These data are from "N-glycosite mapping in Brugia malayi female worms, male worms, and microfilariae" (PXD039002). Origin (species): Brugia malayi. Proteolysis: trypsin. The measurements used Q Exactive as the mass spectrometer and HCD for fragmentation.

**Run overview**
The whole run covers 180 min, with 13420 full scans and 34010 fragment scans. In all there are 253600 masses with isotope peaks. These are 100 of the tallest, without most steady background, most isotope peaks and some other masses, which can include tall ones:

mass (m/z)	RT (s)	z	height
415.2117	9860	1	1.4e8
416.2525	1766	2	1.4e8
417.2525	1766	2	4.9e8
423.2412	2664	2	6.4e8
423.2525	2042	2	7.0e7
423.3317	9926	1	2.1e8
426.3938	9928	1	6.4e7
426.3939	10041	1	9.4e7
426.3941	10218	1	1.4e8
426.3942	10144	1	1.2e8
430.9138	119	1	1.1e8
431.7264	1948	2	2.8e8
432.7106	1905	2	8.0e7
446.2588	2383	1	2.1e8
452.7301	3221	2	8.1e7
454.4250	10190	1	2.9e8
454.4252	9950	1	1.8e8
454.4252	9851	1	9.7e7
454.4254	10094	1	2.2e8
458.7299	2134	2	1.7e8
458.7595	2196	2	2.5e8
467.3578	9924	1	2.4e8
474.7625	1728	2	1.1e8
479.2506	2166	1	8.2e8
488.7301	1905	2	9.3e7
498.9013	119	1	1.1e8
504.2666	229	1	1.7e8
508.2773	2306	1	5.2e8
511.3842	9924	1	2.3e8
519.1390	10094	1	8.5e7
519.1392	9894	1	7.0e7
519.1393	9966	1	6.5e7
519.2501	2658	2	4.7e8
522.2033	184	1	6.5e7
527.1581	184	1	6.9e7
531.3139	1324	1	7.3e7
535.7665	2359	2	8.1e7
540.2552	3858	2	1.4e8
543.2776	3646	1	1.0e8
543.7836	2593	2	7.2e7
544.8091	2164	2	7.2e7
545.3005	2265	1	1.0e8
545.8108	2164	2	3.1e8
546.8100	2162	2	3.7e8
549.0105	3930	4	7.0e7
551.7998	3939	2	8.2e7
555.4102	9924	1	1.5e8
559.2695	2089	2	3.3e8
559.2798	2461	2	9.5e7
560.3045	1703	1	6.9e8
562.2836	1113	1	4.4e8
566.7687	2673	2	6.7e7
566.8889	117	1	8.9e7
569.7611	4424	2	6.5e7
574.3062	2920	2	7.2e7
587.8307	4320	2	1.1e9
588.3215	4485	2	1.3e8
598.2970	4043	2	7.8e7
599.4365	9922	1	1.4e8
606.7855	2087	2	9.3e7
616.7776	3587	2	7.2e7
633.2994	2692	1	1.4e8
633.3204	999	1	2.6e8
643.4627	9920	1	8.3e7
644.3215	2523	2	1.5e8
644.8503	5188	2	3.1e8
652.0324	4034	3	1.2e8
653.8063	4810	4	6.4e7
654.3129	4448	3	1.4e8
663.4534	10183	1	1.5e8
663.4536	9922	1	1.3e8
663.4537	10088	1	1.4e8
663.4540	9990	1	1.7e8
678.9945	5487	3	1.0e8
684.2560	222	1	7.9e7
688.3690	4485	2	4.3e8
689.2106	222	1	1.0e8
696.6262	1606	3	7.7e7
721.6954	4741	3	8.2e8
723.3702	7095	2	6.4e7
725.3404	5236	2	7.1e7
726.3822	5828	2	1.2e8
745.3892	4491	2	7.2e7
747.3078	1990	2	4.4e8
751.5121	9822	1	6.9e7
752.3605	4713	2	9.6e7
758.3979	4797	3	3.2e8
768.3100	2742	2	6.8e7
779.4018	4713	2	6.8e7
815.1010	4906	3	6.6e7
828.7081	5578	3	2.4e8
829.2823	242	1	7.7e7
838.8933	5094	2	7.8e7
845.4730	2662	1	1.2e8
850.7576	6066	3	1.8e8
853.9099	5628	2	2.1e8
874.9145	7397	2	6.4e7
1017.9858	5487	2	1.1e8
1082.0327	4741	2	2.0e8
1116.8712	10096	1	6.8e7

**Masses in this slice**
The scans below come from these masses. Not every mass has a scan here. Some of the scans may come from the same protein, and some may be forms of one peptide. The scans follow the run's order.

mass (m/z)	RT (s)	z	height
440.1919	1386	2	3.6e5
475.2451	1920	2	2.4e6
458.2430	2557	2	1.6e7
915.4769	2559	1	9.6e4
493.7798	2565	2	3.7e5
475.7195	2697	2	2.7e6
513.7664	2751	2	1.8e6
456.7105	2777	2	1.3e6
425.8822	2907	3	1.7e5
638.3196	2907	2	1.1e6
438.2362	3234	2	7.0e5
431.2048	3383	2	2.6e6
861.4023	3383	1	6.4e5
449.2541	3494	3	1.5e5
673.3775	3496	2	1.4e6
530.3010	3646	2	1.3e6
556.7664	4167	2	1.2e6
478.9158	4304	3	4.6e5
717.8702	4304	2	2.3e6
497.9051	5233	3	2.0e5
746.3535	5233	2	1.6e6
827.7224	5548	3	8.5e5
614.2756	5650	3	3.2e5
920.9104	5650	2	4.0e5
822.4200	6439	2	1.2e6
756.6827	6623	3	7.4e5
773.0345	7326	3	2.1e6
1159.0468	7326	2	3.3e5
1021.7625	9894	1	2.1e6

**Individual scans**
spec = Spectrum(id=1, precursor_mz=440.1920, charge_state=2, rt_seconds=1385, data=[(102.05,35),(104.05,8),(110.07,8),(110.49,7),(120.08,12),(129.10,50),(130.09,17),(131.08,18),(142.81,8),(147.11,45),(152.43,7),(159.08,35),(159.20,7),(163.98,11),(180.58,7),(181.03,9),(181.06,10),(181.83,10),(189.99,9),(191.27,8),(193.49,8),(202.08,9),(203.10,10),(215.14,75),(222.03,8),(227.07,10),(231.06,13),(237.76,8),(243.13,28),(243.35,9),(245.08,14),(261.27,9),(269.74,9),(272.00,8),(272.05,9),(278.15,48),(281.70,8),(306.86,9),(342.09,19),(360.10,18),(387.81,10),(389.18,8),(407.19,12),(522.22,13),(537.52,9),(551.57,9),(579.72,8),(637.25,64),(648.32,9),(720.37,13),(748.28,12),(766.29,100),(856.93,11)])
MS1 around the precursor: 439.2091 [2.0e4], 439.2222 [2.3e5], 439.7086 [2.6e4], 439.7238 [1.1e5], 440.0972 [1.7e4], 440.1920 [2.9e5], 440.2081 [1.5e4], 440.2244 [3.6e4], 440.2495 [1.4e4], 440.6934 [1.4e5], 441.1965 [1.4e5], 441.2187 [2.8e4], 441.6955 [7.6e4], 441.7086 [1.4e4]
Explained peaks: 766.29 [y6], 215.14 [a2], 637.25 [y5], 129.10 [y1-H2O], 278.15 [y2], 147.11 [y1], 102.05 [imm(E)], 243.13 [b2], 342.09 [int EDD-H2O], 360.10 [int EDD], 130.09 [y1-NH3], 245.08 [int ED], 522.22 [y4], 231.06 [int DD], 407.19 [y3], 748.28 [y6-H2O], 227.07 [int ED-H2O], 104.05 [imm(M)], 389.18 [y3-H2O]
Candidate: IEDDEMK - very strong
Source protein: Polyprotein allergen nematode domain-containing protein (Bma-npa-1, A0A4E9FPK7)

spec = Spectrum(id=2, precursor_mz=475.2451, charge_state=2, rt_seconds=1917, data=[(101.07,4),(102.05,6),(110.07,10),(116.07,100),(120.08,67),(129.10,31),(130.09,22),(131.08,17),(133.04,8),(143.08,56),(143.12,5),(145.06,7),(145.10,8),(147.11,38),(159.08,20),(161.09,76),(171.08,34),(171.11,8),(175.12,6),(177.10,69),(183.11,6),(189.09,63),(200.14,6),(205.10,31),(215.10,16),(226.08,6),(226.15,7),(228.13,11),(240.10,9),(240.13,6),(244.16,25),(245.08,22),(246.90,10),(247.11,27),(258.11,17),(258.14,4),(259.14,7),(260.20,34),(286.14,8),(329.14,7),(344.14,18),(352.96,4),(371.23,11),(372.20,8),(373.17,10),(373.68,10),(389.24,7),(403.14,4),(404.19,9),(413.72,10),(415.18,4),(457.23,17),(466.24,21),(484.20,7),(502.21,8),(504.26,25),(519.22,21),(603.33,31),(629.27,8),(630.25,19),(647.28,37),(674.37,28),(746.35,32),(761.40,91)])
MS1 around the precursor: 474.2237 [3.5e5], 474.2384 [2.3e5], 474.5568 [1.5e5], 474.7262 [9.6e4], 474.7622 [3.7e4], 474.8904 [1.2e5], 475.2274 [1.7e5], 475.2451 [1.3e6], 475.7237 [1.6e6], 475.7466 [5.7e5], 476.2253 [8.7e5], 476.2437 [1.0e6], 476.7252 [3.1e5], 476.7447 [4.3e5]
Explained peaks: 761.40 [y7], 161.09 [a2], 189.09 [b2], 147.11 [y1], 171.08 [b2-H2O], 260.20 [y2], 129.10 [y1-H2O], 603.33 [y5], 674.37 [y6], 504.26 [y4], 130.09 [y1-NH3], 466.24 [parent-H2O++], 344.14 [int VDE], 258.11 [b3-H2O], 371.23 [y3-H2O], 373.17 [int SAVD], 286.14 [int AVD], 372.20 [y7-H2O++], 329.14 [b4-H2O], 389.24 [y3], 102.05 [imm(E)], 240.13 [int SAV-H2O], 415.18 [int AVDE], 258.14 [int SAV]
Candidate: STSAVDEIK - very strong
Source protein: Polyprotein allergen nematode domain-containing protein (Bma-npa-1, A0A4E9FPK7)

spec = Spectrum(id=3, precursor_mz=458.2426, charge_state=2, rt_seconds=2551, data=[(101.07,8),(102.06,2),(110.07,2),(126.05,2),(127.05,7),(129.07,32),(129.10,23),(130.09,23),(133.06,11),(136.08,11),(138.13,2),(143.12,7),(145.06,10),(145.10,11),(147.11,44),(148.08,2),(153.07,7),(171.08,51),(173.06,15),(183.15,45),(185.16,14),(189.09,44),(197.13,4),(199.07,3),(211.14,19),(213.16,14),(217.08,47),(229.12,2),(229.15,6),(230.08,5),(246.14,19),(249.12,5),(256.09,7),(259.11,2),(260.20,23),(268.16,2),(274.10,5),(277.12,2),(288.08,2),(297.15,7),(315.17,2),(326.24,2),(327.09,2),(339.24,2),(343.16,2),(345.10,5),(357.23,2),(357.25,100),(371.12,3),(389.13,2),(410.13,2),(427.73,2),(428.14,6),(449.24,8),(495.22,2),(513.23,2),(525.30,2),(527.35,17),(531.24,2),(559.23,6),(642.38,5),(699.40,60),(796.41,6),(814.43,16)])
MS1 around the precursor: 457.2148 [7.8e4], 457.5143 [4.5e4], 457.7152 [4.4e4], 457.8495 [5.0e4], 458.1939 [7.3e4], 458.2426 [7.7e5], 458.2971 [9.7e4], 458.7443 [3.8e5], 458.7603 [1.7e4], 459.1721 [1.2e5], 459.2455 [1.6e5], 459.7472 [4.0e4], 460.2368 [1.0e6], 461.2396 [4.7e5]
Explained peaks: 357.25 [y3], 699.40 [y7], 217.08 [b2], 183.15 [int IP-CO], 147.11 [y1], 189.09 [a2], 260.20 [y2], 130.09 [y1-NH3], 129.10 [y1-H2O], 211.14 [int IP], 527.35 [y5], 814.43 [y8], 173.06 [int DG], 145.06 [int DG-CO], 449.24 [parent-H2O++], 256.09 [b3-H2O], 428.14 [b5-H2O], 796.41 [y8-H2O], 559.23 [b6], 642.38 [y6], 230.08 [int GDG], 345.10 [int DGDG], 274.10 [b3], 199.07 [b2-H2O], 371.12 [b4-H2O], 531.24 [a6], 343.16 [int GDGI], 288.08 [int DGD], 389.13 [b4], 339.24 [y3-H2O], 268.16 [int GIP]
Candidate: TDGDGIPLK - very strong
Source protein: BMA-AQP-7 (Bma-aqp-7, A0A0K0JHE3)

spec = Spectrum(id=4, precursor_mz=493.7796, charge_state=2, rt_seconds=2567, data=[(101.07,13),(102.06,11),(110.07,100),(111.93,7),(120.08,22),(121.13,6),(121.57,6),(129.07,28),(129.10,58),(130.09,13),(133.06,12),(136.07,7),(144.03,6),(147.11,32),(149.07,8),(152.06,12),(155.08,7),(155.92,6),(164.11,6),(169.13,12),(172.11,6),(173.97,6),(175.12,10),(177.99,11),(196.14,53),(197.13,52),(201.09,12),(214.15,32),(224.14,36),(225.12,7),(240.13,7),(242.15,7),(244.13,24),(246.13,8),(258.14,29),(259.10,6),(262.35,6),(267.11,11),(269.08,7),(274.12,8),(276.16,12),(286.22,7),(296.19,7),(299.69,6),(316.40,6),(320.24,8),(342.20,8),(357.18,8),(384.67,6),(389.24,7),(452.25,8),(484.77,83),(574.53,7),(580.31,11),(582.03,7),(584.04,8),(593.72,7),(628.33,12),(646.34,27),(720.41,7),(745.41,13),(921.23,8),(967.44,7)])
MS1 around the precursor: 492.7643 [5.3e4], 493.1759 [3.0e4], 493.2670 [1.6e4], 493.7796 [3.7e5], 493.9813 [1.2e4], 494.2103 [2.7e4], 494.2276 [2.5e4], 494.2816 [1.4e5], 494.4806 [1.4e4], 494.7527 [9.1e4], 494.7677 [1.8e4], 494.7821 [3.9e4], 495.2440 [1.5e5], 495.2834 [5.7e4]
Explained peaks: 484.77 [parent-H2O++], 129.10 [y1-H2O], 224.14 [b2-H2O], 147.11 [y1], 214.15 [a2], 258.14 [y2-H2O], 646.34 [y5], 745.41 [y6], 101.07 [a1], 130.09 [y1-NH3], 276.16 [y2], 628.33 [y5-H2O], 102.06 [imm(E)], 580.31 [b5-H2O], 357.18 [int VEQ], 342.20 [int LVE], 452.25 [b4-H2O], 389.24 [y3], 225.12 [b2-NH3], 242.15 [b2]
Candidate: QLVEQIEK - strong
Source protein: Uncharacterized protein (Bm17728, A0A4E9FNB8)

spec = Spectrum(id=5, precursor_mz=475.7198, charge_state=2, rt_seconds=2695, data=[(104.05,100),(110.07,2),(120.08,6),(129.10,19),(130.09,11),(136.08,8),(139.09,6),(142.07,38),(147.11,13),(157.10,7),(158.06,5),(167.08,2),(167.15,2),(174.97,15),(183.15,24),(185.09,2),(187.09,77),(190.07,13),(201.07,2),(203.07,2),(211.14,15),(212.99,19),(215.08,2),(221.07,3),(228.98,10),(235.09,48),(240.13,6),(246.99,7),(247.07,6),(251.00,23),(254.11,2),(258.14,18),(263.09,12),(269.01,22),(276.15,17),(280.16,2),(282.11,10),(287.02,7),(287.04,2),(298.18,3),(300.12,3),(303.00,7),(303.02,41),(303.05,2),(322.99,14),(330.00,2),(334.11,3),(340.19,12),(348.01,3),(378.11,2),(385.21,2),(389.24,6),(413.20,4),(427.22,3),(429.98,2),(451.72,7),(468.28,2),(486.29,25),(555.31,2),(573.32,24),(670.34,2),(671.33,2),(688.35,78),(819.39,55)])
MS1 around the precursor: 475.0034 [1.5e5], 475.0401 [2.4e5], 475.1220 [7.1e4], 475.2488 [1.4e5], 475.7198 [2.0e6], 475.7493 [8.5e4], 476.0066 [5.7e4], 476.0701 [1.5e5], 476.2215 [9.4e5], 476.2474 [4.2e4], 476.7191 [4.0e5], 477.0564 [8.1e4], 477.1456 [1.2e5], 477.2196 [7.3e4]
Explained peaks: 104.05 [imm(M)], 688.35 [y6], 819.39 [y7], 235.09 [a2], 486.29 [y4], 573.32 [y5], 183.15 [int PL-CO], 129.10 [y1-H2O], 258.14 [y2-H2O], 276.15 [y2], 211.14 [int PL], 147.11 [y1], 340.19 [int PLE], 263.09 [b2], 130.09 [y1-NH3], 282.11 [int DSP-H2O], 157.10 [int SP-CO], 247.07 [int MD], 389.24 [y3], 413.20 [int DSPL], 298.18 [int SPL], 427.22 [int SPLE], 300.12 [int DSP], 334.11 [int MDS], 203.07 [int DS], 185.09 [int SP], 378.11 [b3], 167.08 [int SP-H2O], 468.28 [y4-H2O], 555.31 [y5-H2O], 670.34 [y6-H2O], 671.33 [y6-NH3], 280.16 [int SPL-H2O]
Candidate: MMDSPLEK - very strong
Source protein: BMA-AQP-7 (Bma-aqp-7, A0A0K0JHE3)

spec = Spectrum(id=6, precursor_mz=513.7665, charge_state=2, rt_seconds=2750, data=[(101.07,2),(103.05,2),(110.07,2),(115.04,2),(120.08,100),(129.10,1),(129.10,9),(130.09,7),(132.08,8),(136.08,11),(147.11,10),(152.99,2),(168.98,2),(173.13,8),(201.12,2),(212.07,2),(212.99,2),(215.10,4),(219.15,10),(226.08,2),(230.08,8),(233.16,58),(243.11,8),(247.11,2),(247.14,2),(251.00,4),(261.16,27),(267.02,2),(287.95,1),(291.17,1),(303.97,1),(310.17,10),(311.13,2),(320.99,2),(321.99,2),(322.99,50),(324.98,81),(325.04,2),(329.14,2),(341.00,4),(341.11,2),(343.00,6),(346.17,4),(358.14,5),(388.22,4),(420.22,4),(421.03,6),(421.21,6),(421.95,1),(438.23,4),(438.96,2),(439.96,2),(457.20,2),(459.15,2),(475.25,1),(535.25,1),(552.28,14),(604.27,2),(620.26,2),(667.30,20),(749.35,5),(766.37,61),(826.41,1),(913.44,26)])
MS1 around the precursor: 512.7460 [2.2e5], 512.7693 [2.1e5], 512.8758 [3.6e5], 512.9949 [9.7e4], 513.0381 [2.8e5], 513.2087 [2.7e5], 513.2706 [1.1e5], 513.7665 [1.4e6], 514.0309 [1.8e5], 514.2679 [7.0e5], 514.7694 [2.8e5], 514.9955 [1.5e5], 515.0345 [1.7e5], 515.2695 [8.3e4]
Explained peaks: 120.08 [imm(F)], 766.37 [y6], 233.16 [a2], 261.16 [b2], 913.44 [y7], 667.30 [y5], 552.28 [y4], 136.08 [imm(Y)], 310.17 [y2], 219.15 [int FV-CO], 147.11 [y1], 129.10 [y1-H2O], 230.08 [int DN], 243.11 [int NQ], 130.09 [y1-NH3], 421.21 [y3-NH3], 358.14 [int DNQ], 749.35 [y6-NH3], 215.10 [int VD], 438.23 [y3], 420.22 [y3-H2O], 101.07 [imm(Q)], 329.14 [int VDN], 247.14 [int FV], 457.20 [int VDNQ], 535.25 [y4-NH3], 475.25 [b4]
Candidate: IFVDNQYK - very strong
Source protein: Polyprotein allergen nematode domain-containing protein (Bma-npa-1, A0A4E9FPK7)

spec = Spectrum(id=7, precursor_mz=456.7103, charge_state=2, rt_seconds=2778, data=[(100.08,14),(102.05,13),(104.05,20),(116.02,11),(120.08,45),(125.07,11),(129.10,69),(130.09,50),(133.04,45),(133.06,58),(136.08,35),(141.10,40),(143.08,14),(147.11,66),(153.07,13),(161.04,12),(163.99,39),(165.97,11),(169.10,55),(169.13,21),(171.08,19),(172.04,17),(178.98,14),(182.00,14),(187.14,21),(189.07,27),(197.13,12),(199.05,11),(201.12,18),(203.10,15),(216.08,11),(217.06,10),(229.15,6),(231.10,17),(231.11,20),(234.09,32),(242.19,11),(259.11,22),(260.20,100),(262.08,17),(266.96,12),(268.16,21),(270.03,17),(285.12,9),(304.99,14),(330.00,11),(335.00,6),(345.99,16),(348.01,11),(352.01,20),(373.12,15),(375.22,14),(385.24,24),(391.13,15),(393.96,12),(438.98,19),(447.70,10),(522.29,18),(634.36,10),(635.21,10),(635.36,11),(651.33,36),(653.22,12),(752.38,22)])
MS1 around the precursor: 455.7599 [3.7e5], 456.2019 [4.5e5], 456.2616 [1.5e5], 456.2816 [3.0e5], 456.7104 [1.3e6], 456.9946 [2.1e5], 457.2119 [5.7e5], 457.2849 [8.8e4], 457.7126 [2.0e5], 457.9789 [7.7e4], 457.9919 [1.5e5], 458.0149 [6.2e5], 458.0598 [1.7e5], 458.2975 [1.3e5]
Explained peaks: 260.20 [y2], 129.10 [y1-H2O], 147.11 [y1], 130.09 [y1-NH3], 120.08 [imm(F)], 133.04 [a1], 651.33 [y5], 234.09 [a2], 752.38 [y6], 522.29 [y4], 262.08 [b2], 373.12 [b3-H2O], 391.13 [b3], 375.22 [y3], 102.05 [imm(E)], 653.22 [b5], 242.19 [y2-H2O], 635.21 [b5-H2O], 447.70 [parent-H2O++]
Candidate: C[Carbamidomethyl]TEFDLK - very strong
Source protein: Bm7560 (Bm7560, A0A0K0JSW5)

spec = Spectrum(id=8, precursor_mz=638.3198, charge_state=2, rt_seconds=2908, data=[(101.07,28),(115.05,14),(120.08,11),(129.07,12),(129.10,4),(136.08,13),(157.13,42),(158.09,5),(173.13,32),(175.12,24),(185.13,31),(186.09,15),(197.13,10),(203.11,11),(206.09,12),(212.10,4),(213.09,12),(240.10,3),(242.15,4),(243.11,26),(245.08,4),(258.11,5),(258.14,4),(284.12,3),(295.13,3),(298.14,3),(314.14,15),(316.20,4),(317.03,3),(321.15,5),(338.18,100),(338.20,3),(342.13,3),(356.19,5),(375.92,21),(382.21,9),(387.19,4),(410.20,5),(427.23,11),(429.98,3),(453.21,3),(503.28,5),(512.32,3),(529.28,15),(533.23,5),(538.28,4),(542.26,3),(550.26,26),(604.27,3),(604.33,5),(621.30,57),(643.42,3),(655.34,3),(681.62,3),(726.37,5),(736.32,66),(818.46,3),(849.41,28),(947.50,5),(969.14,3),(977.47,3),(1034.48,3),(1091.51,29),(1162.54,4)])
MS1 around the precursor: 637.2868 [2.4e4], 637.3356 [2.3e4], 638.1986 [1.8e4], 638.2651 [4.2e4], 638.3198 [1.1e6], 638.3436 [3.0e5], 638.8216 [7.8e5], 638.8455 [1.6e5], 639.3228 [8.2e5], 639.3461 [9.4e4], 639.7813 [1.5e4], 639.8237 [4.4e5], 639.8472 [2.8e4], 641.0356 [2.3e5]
Explained peaks: 338.18 [y2], 736.32 [y6], 621.30 [y5], 157.13 [a2], 185.13 [b2], 1091.51 [y10], 849.41 [y7], 101.07 [imm(Q)], 550.26 [y4], 243.11 [int GGQ], 175.12 [y1], 186.09 [int GQ], 314.14 [int AGGQ], 115.05 [int GG], 136.08 [imm(Y)], 213.09 [int PD], 129.07 [int AG], 427.23 [b5], 726.37 [b8], 321.15 [y2-NH3], 356.19 [int GGQI], 410.20 [b5-NH3], 158.09 [y1-NH3], 533.23 [y4-NH3], 1162.54 [y11], 242.15 [b3], 655.34 [b7], 1034.48 [y9], 977.47 [y8], 604.27 [y5-NH3], 284.12 [int DAP], 453.21 [y3]
Candidate: IAGGQIDAPDYR - very strong
Source protein: Bm7560 (Bm7560, A0A0K0JSW5)

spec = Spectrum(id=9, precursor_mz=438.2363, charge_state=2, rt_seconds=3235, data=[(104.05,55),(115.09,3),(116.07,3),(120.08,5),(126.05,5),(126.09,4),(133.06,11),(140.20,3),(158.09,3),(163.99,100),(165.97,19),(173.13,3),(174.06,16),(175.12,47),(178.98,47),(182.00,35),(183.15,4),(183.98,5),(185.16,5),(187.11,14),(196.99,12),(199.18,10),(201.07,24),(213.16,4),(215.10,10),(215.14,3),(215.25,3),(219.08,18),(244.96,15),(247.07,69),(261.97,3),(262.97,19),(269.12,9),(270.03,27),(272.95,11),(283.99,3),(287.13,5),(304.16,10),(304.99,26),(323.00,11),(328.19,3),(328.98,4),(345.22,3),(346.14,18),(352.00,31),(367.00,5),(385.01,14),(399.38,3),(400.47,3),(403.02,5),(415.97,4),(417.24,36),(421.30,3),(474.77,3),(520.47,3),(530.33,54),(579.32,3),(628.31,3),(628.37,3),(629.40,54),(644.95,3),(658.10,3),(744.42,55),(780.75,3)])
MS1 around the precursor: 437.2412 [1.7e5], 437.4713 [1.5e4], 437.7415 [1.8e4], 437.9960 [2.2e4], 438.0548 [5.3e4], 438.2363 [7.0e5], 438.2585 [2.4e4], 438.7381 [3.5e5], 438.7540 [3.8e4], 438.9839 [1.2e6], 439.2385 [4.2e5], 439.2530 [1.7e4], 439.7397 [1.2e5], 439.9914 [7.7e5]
Explained peaks: 247.07 [b2], 744.42 [y6], 104.05 [imm(M)], 530.33 [y4], 629.40 [y5], 175.12 [y1], 417.24 [y3], 346.14 [b3], 219.08 [a2], 187.11 [int DV-CO], 215.10 [int DV], 304.16 [y2], 287.13 [y2-NH3], 185.16 [int VL-CO], 213.16 [int VL], 158.09 [y1-NH3], 328.19 [int DVL]
Candidate: MDVLIER - very strong
Source protein: Polyprotein allergen nematode domain-containing protein (Bma-npa-1, A0A4E9FPK7)

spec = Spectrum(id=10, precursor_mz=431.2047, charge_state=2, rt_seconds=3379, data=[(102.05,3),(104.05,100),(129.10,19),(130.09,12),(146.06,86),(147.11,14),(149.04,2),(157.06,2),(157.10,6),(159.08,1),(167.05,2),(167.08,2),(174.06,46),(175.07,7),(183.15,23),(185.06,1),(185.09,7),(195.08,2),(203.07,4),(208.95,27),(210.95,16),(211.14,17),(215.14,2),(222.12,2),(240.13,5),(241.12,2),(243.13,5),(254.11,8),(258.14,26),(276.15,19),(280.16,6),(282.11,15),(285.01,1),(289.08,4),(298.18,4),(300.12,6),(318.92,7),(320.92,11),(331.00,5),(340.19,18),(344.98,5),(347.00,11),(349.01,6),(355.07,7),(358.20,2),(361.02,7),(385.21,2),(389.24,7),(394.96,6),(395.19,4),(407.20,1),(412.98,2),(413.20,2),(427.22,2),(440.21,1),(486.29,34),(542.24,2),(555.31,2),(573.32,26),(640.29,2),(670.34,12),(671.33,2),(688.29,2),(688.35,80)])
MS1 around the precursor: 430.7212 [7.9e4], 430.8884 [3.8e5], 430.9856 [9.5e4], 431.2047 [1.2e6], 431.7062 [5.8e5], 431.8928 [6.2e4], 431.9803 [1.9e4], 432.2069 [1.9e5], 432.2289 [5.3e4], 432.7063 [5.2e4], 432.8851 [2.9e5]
Against scan 5, this peptide measures about 89.03 Da lighter. The peaks in common include that scan's y1, y2, y3, y4, y5 and y6. Moved by the same mass: scan 5's b2 to 174.06 (b1 here), b3 to 289.08 (b2 here).
Explained peaks: 104.05 [imm(M)], 146.06 [a1], 688.35 [y6], 174.06 [b1], 486.29 [y4], 258.14 [y2-H2O], 573.32 [y5], 183.15 [int PL-CO], 276.15 [y2], 129.10 [y1-H2O], 340.19 [int PLE], 211.14 [int PL], 282.11 [int DSP-H2O], 147.11 [y1], 130.09 [y1-NH3], 670.34 [y6-H2O], 389.24 [y3], 175.07 [int DS-CO], 185.09 [int SP], 157.10 [int SP-CO], 300.12 [int DSP], 280.16 [int SPL-H2O], 243.13 [int LE], 203.07 [int DS], 298.18 [int SPL], 289.08 [b2], 102.05 [imm(E)], 413.20 [int DSPL], 555.31 [y5-H2O], 167.08 [int SP-H2O], 427.22 [int SPLE], 215.14 [int LE-CO], 185.06 [int DS-H2O]
Candidate: [Acetyl]-MDSPLEK - very strong
Source protein: BMA-AQP-7 (Bma-aqp-7, A0A0K0JHE3)

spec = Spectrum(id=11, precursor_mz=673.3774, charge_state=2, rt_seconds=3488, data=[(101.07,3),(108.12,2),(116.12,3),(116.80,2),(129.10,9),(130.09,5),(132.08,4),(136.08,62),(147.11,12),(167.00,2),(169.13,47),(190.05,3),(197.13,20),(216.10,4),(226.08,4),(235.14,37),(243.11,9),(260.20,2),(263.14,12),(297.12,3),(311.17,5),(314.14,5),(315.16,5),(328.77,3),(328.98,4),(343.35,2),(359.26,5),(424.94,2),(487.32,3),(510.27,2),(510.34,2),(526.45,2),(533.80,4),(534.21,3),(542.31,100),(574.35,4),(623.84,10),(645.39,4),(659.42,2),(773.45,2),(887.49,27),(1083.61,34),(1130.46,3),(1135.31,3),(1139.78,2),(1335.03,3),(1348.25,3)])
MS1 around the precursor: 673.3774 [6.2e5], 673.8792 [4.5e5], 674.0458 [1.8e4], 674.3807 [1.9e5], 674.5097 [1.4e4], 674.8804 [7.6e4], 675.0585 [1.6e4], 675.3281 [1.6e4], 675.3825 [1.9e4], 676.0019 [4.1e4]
Explained peaks: 542.31 [y10++], 136.08 [imm(Y)], 169.13 [int PV-CO], 235.14 [a2], 1083.61 [y10], 887.49 [y8], 197.13 [int PV], 147.11 [y1], 263.14 [b2], 623.84 [y11++], 129.10 [y1-H2O], 243.11 [int NQ], 311.17 [int PVN], 130.09 [y1-NH3], 359.26 [y3], 315.16 [int SQV], 314.14 [int NQA], 533.80 [y10-NH3++], 645.39 [y6], 574.35 [y5], 216.10 [int SQ], 101.07 [imm(Q)], 487.32 [y4], 773.45 [y7], 510.27 [int PVNQA], 260.20 [y2]
Candidate: VYPVNQASQVLK - very strong
Source protein: Bm7560 (Bm7560, A0A0K0JSW5)

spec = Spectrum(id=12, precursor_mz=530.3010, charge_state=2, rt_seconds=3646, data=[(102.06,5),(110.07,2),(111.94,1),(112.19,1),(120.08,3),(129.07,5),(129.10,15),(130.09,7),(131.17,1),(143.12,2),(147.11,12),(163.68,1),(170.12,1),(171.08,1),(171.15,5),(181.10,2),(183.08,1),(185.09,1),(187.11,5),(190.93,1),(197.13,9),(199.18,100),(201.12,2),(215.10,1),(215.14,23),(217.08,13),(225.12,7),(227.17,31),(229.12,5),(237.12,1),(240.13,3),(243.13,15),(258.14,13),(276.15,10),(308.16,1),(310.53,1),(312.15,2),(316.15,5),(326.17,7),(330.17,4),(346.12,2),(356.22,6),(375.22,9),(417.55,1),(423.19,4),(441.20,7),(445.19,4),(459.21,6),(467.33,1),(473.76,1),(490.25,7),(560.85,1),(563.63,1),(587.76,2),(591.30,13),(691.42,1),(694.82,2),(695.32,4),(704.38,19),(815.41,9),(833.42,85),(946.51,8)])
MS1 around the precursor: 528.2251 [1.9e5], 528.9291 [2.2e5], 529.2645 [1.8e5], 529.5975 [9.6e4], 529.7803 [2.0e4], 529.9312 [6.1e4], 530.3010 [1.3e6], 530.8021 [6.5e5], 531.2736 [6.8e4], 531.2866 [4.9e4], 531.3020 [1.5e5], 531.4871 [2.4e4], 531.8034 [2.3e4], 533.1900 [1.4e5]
Explained peaks: 199.18 [a2], 833.42 [y7], 227.17 [b2], 215.14 [int IT], 704.38 [y6], 129.10 [y1-H2O], 243.13 [int IE], 217.08 [int TD], 591.30 [y5], 258.14 [y2-H2O], 147.11 [y1], 276.15 [y2], 197.13 [int IT-H2O], 815.41 [y7-H2O], 375.22 [y3], 946.51 [y8], 490.25 [y4], 130.09 [y1-NH3], 225.12 [int IE-H2O], 356.22 [b3], 459.21 [int EITD], 102.06 [imm(E)], 316.15 [int TDV], 187.11 [int DV-CO], 229.12 [int VE], 445.19 [int TDVE], 330.17 [int ITD], 312.15 [int ITD-H2O], 201.12 [int VE-CO], 215.10 [int DV], 473.76 [y8++]
Candidate: LIEITDVEK - very strong
Source protein: Polyprotein allergen nematode domain-containing protein (Bma-npa-1, A0A4E9FPK7)

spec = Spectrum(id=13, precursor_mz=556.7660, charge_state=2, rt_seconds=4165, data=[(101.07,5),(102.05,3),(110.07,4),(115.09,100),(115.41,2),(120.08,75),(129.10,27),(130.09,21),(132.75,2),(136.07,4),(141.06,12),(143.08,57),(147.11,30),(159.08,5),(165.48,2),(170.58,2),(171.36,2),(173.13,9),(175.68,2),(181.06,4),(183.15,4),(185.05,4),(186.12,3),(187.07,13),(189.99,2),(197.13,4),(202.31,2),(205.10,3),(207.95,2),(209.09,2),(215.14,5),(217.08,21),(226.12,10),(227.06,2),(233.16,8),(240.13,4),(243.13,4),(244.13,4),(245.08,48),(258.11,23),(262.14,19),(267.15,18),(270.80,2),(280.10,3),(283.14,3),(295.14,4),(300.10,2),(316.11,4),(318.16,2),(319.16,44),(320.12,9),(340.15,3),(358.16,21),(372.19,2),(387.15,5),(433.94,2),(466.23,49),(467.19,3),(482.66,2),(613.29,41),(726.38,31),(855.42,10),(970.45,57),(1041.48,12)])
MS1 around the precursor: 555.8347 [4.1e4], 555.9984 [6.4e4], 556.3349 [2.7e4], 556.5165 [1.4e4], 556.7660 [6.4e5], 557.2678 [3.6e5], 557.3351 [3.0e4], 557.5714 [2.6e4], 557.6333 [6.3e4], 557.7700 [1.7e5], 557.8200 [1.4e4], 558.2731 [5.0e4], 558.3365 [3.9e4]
Explained peaks: 115.09 [a2], 120.08 [imm(F)], 970.45 [y8], 143.08 [b2], 466.23 [y4], 245.08 [int DE], 319.16 [y3], 613.29 [y5], 726.38 [y6], 147.11 [y1], 129.10 [y1-H2O], 258.11 [b3], 130.09 [y1-NH3], 217.08 [int DE-CO], 358.16 [int DEL], 262.14 [y2], 267.15 [int FF-CO], 187.07 [int AD], 1041.48 [y9], 855.42 [y7], 320.12 [int FGD], 215.14 [int EL-CO], 159.08 [int AD-CO], 387.15 [b4], 316.11 [int ADE], 244.13 [y2-H2O], 243.13 [int EL], 295.14 [int FF], 205.10 [int FG], 340.15 [int DEL-H2O], 102.05 [imm(E)], 227.06 [int DE-H2O]
Candidate: AADELFFGDK - very strong
Source protein: BMA-EEF-1B.2, isoform b (bma-eef-1b.1.1, A0A0H5S200)

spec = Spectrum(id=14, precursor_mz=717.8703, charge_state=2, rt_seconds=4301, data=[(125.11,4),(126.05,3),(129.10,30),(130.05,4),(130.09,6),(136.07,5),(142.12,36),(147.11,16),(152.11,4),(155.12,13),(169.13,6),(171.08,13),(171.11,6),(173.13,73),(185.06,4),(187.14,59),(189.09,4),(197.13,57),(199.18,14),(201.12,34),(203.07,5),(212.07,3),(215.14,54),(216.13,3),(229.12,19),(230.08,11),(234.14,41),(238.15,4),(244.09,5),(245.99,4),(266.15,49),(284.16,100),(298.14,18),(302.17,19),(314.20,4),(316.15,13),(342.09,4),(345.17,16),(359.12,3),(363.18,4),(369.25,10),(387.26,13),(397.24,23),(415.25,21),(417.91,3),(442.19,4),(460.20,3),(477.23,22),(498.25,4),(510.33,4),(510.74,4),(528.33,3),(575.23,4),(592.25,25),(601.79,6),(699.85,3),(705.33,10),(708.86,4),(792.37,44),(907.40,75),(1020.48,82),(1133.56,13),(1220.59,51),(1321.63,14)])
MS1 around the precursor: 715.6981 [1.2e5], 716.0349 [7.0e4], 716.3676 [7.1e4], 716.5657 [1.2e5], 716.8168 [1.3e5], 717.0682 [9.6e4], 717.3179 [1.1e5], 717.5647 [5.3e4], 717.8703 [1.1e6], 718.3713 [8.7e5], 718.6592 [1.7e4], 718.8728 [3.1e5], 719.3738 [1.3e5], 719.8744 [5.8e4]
Explained peaks: 284.16 [b3-H2O], 1020.48 [y9], 907.40 [y8], 173.13 [int SI-CO], 187.14 [a2], 197.13 [b2-H2O], 215.14 [b2], 1220.59 [y11], 792.37 [y7], 234.14 [y2], 201.12 [int SI], 129.10 [y1-H2O], 592.25 [y5], 397.24 [b4-H2O], 477.23 [y4], 415.25 [b4], 302.17 [b3], 229.12 [int ID], 298.14 [int IDS-H2O], 345.17 [y3-H2O], 147.11 [y1], 1321.63 [y12], 316.15 [int IDS], 1133.56 [y10], 387.26 [a4], 171.08 [int TS-H2O], 230.08 [int DN], 705.33 [y6], 601.79 [y11-H2O++], 130.09 [y1-NH3], 244.09 [int NE], 203.07 [int DS], 189.09 [int TS], 575.23 [y5-NH3], 708.86 [parent-H2O++], 510.74 [y9++], 510.33 [b5-H2O], 185.06 [int DS-H2O], 363.18 [y3], 314.20 [int SII], 216.13 [y2-H2O], 528.33 [b5], 460.20 [y4-NH3], 359.12 [int DNE]
Candidate: ITSIIDSIDNESK - very strong
Source protein: Polyprotein allergen nematode domain-containing protein (Bma-npa-1, A0A4E9FPK7)

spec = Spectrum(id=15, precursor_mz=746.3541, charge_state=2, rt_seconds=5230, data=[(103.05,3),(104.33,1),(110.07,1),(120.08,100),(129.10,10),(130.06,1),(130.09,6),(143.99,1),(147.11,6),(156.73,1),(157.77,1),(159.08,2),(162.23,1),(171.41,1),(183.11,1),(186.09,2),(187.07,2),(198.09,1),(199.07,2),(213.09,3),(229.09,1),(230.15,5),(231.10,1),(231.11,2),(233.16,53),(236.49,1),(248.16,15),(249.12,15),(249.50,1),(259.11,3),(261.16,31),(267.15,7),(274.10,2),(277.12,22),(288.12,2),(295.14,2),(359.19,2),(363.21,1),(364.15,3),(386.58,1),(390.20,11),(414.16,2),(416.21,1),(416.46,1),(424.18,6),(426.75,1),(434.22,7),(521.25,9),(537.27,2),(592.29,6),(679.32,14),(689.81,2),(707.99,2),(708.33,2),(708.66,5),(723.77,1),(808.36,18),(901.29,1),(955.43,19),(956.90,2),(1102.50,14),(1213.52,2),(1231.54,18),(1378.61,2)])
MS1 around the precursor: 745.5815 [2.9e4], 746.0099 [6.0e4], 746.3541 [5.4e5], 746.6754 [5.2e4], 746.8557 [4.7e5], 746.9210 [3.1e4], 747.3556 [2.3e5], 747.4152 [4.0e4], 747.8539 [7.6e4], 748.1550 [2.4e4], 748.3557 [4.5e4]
Explained peaks: 120.08 [imm(F)], 233.16 [a2], 261.16 [b2], 277.12 [int FE], 955.43 [y9], 808.36 [y8], 1231.54 [y11], 248.16 [y2], 249.12 [int FE-CO], 679.32 [y7], 1102.50 [y10], 390.20 [b3], 129.10 [y1-H2O], 521.25 [y5], 434.22 [y4], 267.15 [int FF-CO], 130.09 [y1-NH3], 424.18 [int FEF], 592.29 [y6], 147.11 [y1], 230.15 [y2-H2O], 364.15 [int FES], 213.09 [int ET-H2O], 259.11 [int FE-H2O], 295.14 [int FF], 1378.61 [y12], 159.08 [int SA], 359.19 [y3-H2O], 274.10 [int SGE], 288.12 [int ESA], 187.07 [int GE], 537.27 [b4], 689.81 [y12++], 416.21 [y4-H2O], 231.10 [int ET]
Candidate: IFEFFESASGETK - very strong
Source protein: Polyprotein allergen nematode domain-containing protein (Bma-npa-1, A0A4E9FPK7)

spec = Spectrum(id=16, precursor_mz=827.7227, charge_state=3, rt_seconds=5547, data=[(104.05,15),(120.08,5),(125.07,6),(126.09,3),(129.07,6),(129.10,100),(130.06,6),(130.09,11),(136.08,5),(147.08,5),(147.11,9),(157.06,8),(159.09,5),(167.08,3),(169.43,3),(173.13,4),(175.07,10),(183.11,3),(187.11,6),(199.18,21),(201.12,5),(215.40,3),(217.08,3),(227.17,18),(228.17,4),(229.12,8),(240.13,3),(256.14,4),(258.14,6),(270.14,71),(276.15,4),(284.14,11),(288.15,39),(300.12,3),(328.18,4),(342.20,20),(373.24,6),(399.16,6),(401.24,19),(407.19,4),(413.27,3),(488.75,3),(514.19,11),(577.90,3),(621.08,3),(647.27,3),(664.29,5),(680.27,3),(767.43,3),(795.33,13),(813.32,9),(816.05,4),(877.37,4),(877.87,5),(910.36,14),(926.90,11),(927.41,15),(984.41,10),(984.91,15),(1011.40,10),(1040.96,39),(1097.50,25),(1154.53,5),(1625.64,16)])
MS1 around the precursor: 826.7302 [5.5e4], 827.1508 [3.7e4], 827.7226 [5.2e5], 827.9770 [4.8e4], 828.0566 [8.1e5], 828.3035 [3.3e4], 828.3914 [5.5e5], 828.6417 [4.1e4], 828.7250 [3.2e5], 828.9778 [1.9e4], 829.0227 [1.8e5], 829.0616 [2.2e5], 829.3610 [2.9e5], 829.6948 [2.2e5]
Explained peaks: 129.10 [y1-H2O], 270.14 [b3-H2O], 288.15 [b3], 1040.96 [y17++], 1097.50 [y18++], 199.18 [int II-CO], 342.20 [int ILD], 401.24 [b4], 227.17 [int II], 1625.64 [y13], 984.91 [y16++ isotope], 927.41 [y15++ isotope], 104.05 [imm(M)], 910.36 [y7], 795.33 [y6], 926.90 [y15++], 514.19 [int PWDD], 130.09 [y1-NH3], 284.14 [int PW], 984.41 [y16++], 1011.40 [y8], 175.07 [b2], 813.32 [y13++], 147.11 [y1], 229.12 [int LD], 157.06 [b2-H2O], 399.16 [int PWD], 258.14 [y2-H2O], 373.24 [a4], 130.06 [y2-NH3++], 147.08 [a2], 664.29 [y5], 877.87 [y14++ isotope], 201.12 [int SI], 159.09 [imm(W)], 407.19 [y3], 173.13 [int SI-CO], 328.18 [int LDV], 276.15 [y2], 256.14 [int PW-CO], 877.37 [y14++], 228.17 [int VK], 647.27 [y5-NH3], 217.08 [int DT], 183.11 [int SI-H2O]
Candidate: SSIILDVKPWDDTTDMQEMEK - very strong
Source protein: BMA-EEF-1B.2, isoform b (bma-eef-1b.1.1, A0A0H5S200)

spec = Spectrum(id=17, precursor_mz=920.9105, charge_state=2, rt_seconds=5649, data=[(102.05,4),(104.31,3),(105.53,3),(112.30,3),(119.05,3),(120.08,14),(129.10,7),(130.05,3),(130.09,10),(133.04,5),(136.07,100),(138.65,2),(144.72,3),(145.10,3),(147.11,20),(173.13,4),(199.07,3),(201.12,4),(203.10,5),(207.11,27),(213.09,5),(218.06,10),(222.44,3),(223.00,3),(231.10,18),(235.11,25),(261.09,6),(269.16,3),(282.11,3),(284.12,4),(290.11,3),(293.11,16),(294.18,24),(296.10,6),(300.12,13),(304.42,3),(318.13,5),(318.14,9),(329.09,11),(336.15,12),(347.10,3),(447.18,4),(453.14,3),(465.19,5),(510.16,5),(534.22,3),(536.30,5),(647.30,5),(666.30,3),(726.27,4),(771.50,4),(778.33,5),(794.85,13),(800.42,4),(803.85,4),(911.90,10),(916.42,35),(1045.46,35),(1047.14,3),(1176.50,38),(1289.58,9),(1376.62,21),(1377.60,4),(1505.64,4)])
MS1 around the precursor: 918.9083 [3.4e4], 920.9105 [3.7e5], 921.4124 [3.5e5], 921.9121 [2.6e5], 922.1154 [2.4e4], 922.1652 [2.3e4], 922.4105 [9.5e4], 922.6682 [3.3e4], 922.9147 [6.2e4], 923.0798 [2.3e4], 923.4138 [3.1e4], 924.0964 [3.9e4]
Explained peaks: 136.07 [imm(Y)], 1176.50 [y9], 1045.46 [y8], 916.42 [y7], 207.11 [a2], 235.11 [b2], 294.18 [y2], 1376.62 [y11], 147.11 [y1], 231.10 [int TE], 293.11 [int YE], 120.08 [imm(F)], 794.85 [y13-H2O++], 300.12 [int TES-H2O], 336.15 [b3], 329.09 [int EGC[Carbamidomethyl]-H2O], 911.90 [parent-H2O++], 130.09 [y1-NH3], 218.06 [int GC[Carbamidomethyl]], 318.14 [b3-H2O], 1289.58 [y10], 129.10 [y1-H2O], 261.09 [int ME], 213.09 [int TE-H2O], 318.13 [int TES], 203.10 [int TE-CO], 536.30 [y4], 133.04 [imm(C(cam))], 647.30 [b6-H2O], 778.33 [b7-H2O], 465.19 [b4], 510.16 [int EGC[Carbamidomethyl]Y], 803.85 [y13++], 201.12 [int SL], 447.18 [b4-H2O], 102.05 [imm(E)], 173.13 [int SL-CO], 347.10 [int EGC[Carbamidomethyl]], 453.14 [int C[Carbamidomethyl]YE], 534.22 [b5-H2O]
Candidate: YATESLMEGC[Carbamidomethyl]YELFK - very strong
Source protein: Polyprotein allergen nematode domain-containing protein (Bma-npa-1, A0A4E9FPK7)

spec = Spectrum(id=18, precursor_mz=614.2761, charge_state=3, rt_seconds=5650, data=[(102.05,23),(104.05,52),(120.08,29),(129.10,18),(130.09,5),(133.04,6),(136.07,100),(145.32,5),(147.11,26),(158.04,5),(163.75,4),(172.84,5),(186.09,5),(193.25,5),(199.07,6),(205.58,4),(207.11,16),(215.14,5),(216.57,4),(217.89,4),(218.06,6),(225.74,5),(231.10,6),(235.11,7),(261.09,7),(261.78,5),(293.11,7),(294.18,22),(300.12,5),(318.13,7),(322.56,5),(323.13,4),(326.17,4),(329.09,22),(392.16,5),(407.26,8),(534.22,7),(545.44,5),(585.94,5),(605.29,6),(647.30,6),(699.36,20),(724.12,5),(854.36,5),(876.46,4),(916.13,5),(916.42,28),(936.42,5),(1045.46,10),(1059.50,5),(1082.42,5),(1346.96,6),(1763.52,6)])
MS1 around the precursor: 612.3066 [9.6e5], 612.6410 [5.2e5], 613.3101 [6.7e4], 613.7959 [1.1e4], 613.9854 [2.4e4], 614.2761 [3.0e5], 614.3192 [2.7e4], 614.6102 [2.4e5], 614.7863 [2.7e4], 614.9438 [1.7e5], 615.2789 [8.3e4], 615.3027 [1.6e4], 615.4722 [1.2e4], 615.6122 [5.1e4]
Same neutral mass as scan 17, in a different charge state and at about the same time. Shared peaks include that scan's b2, y1, y2, y7 and y8.
Explained peaks: 136.07 [imm(Y)], 104.05 [imm(M)], 120.08 [imm(F)], 916.42 [y7], 147.11 [y1], 102.05 [imm(E)], 294.18 [y2], 699.36 [y5], 129.10 [y1-H2O], 207.11 [a2], 1045.46 [y8], 407.26 [y3], 235.11 [b2], 534.22 [b5-H2O], 293.11 [int YE], 261.09 [int ME], 318.13 [int TES], 218.06 [int GC[Carbamidomethyl]], 133.04 [imm(C(cam))], 231.10 [int TE], 647.30 [b6-H2O], 300.12 [int TES-H2O], 130.09 [y1-NH3]
Candidate: YATESLMEGC[Carbamidomethyl]YELFK - very strong
Source protein: Polyprotein allergen nematode domain-containing protein (Bma-npa-1, A0A4E9FPK7)

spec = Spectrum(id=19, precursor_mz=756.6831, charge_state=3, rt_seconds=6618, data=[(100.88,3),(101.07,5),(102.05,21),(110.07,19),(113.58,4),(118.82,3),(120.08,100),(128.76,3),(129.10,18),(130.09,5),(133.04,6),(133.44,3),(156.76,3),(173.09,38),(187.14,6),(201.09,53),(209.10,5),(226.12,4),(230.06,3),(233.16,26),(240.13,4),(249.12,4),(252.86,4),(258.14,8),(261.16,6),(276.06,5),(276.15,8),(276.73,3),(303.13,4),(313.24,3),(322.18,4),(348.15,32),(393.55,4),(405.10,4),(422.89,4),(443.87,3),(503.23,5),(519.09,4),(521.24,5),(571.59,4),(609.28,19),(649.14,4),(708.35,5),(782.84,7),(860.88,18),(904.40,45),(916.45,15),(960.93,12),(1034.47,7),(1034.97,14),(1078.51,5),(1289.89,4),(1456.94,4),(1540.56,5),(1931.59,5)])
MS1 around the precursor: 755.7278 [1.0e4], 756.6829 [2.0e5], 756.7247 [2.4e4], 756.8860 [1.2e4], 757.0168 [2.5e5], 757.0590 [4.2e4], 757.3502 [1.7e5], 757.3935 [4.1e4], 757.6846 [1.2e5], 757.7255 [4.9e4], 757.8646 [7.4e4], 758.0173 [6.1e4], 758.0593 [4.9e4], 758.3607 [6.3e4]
Explained peaks: 120.08 [imm(F)], 201.09 [b2], 904.40 [y16++], 173.09 [a2], 348.15 [b3], 233.16 [int FL-CO], 102.05 [imm(E)], 110.07 [imm(H)], 609.28 [y5], 860.88 [y15++], 129.10 [y1-H2O], 916.45 [y8], 1034.97 [y18++ isotope], 960.93 [y17++], 276.15 [y2], 258.14 [y2-H2O], 1034.47 [y18++], 782.84 [y13++], 133.04 [imm(C(cam))], 261.16 [int FL], 130.09 [y1-NH3], 209.10 [int AH], 276.06 [int C[Carbamidomethyl]D], 708.35 [y6], 405.10 [int C[Carbamidomethyl]DE], 322.18 [int IAH]
Candidate: AEFLSGVC[Carbamidomethyl]DEMIAHVFGEEK - strong
Source protein: Polyprotein allergen nematode domain-containing protein (Bma-npa-1, A0A4E9FPK7)

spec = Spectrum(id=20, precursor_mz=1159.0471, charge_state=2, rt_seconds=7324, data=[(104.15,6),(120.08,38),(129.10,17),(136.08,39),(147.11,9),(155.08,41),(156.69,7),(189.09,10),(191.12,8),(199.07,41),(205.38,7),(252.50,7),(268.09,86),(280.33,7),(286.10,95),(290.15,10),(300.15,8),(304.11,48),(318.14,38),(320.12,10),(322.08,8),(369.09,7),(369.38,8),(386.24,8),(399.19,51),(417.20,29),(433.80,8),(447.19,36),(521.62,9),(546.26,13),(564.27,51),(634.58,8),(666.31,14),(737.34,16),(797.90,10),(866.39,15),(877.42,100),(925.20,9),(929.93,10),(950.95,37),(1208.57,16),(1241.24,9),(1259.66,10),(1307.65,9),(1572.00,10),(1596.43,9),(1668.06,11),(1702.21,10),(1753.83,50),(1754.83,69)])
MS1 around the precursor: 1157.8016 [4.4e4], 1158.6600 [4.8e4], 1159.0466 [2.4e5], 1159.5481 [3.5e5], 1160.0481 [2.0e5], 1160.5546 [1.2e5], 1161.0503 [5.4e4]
Explained peaks: 877.42 [y17++], 286.10 [b3-H2O], 1754.83 [y17 isotope], 564.27 [b5], 399.19 [b4-H2O], 1753.83 [y17], 304.11 [b3], 199.07 [b2-H2O], 155.08 [int PG], 136.08 [imm(Y)], 120.08 [imm(F)], 318.14 [int PGY], 950.95 [y18++], 447.19 [int PGYE], 417.20 [b4], 129.10 [y1-H2O], 1208.57 [y12], 737.34 [y7], 866.39 [y8], 666.31 [y6], 546.26 [b5-H2O], 189.09 [a2], 320.12 [int FGD], 1307.65 [y13], 147.11 [y1], 300.15 [int VEA]
Candidate: DTSLFPGYEVSGVVEAFGDEAK - strong
Source protein: Bm7560 (Bm7560, A0A0K0JSW5)

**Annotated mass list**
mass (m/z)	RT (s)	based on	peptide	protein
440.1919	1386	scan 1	IEDDEMK	Bma-npa-1
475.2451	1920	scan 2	STSAVDEIK	Bma-npa-1
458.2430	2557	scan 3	TDGDGIPLK	Bma-aqp-7
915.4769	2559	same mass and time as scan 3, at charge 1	TDGDGIPLK	Bma-aqp-7
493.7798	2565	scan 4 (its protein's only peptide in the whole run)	QLVEQIEK	Uncharacterized protein (A0A4E9FNB8) (rests on one peptide)
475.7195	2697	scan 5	MMDSPLEK	Bma-aqp-7
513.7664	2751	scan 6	IFVDNQYK	Bma-npa-1
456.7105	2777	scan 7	C[Carbamidomethyl]TEFDLK	Bm7560 (A0A0K0JSW5)
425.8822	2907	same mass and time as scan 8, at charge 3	IAGGQIDAPDYR	Bm7560 (A0A0K0JSW5)
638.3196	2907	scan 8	IAGGQIDAPDYR	Bm7560 (A0A0K0JSW5)
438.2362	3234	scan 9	MDVLIER	Bma-npa-1
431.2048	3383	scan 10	[Acetyl]-MDSPLEK	Bma-aqp-7
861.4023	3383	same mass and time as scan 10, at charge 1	[Acetyl]-MDSPLEK	Bma-aqp-7
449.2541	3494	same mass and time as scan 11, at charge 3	VYPVNQASQVLK	Bm7560 (A0A0K0JSW5)
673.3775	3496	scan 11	VYPVNQASQVLK	Bm7560 (A0A0K0JSW5)
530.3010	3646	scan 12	LIEITDVEK	Bma-npa-1
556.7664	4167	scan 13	AADELFFGDK	bma-eef-1b.1.1
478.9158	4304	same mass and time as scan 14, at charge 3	ITSIIDSIDNESK	Bma-npa-1
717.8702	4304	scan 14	ITSIIDSIDNESK	Bma-npa-1
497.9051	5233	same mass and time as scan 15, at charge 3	IFEFFESASGETK	Bma-npa-1
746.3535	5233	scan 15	IFEFFESASGETK	Bma-npa-1
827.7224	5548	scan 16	SSIILDVKPWDDTTDMQEMEK	bma-eef-1b.1.1
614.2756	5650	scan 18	YATESLMEGC[Carbamidomethyl]YELFK	Bma-npa-1
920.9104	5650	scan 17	YATESLMEGC[Carbamidomethyl]YELFK	Bma-npa-1
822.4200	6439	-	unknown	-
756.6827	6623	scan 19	AEFLSGVC[Carbamidomethyl]DEMIAHVFGEEK	Bma-npa-1
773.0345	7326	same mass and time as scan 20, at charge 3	DTSLFPGYEVSGVVEAFGDEAK	Bm7560 (A0A0K0JSW5)
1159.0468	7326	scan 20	DTSLFPGYEVSGVVEAFGDEAK	Bm7560 (A0A0K0JSW5)
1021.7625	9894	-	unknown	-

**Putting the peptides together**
- Scans 1, 2, 6, 9, 12, 14, 15, 17, 18 and 19: 9 peptides of Polyprotein allergen nematode domain-containing protein (Bma-npa-1, A0A4E9FPK7). These scans cover residues 2966-2974, 3050-3069, 3079-3087, 3090-3103, 3116-3123, 3165-3177, 3179-3193 and 3221-3233 of its 3265 residues.
- Scans 3, 5 and 10: 3 peptides of BMA-AQP-7 (Bma-aqp-7, A0A0K0JHE3). These scans cover residues 1-8 and 279-287 of its 292 residues.
- Scans 7, 8, 11 and 20: 4 peptides of Bm7560 (Bm7560, A0A0K0JSW5). These scans cover residues 67-95 and 313-336 of its 364 residues.
- Scans 13 and 16: 2 peptides of BMA-EEF-1B.2, isoform b (bma-eef-1b.1.1, A0A0H5S200). These scans cover residues 23-32 and 210-230 of its 296 residues.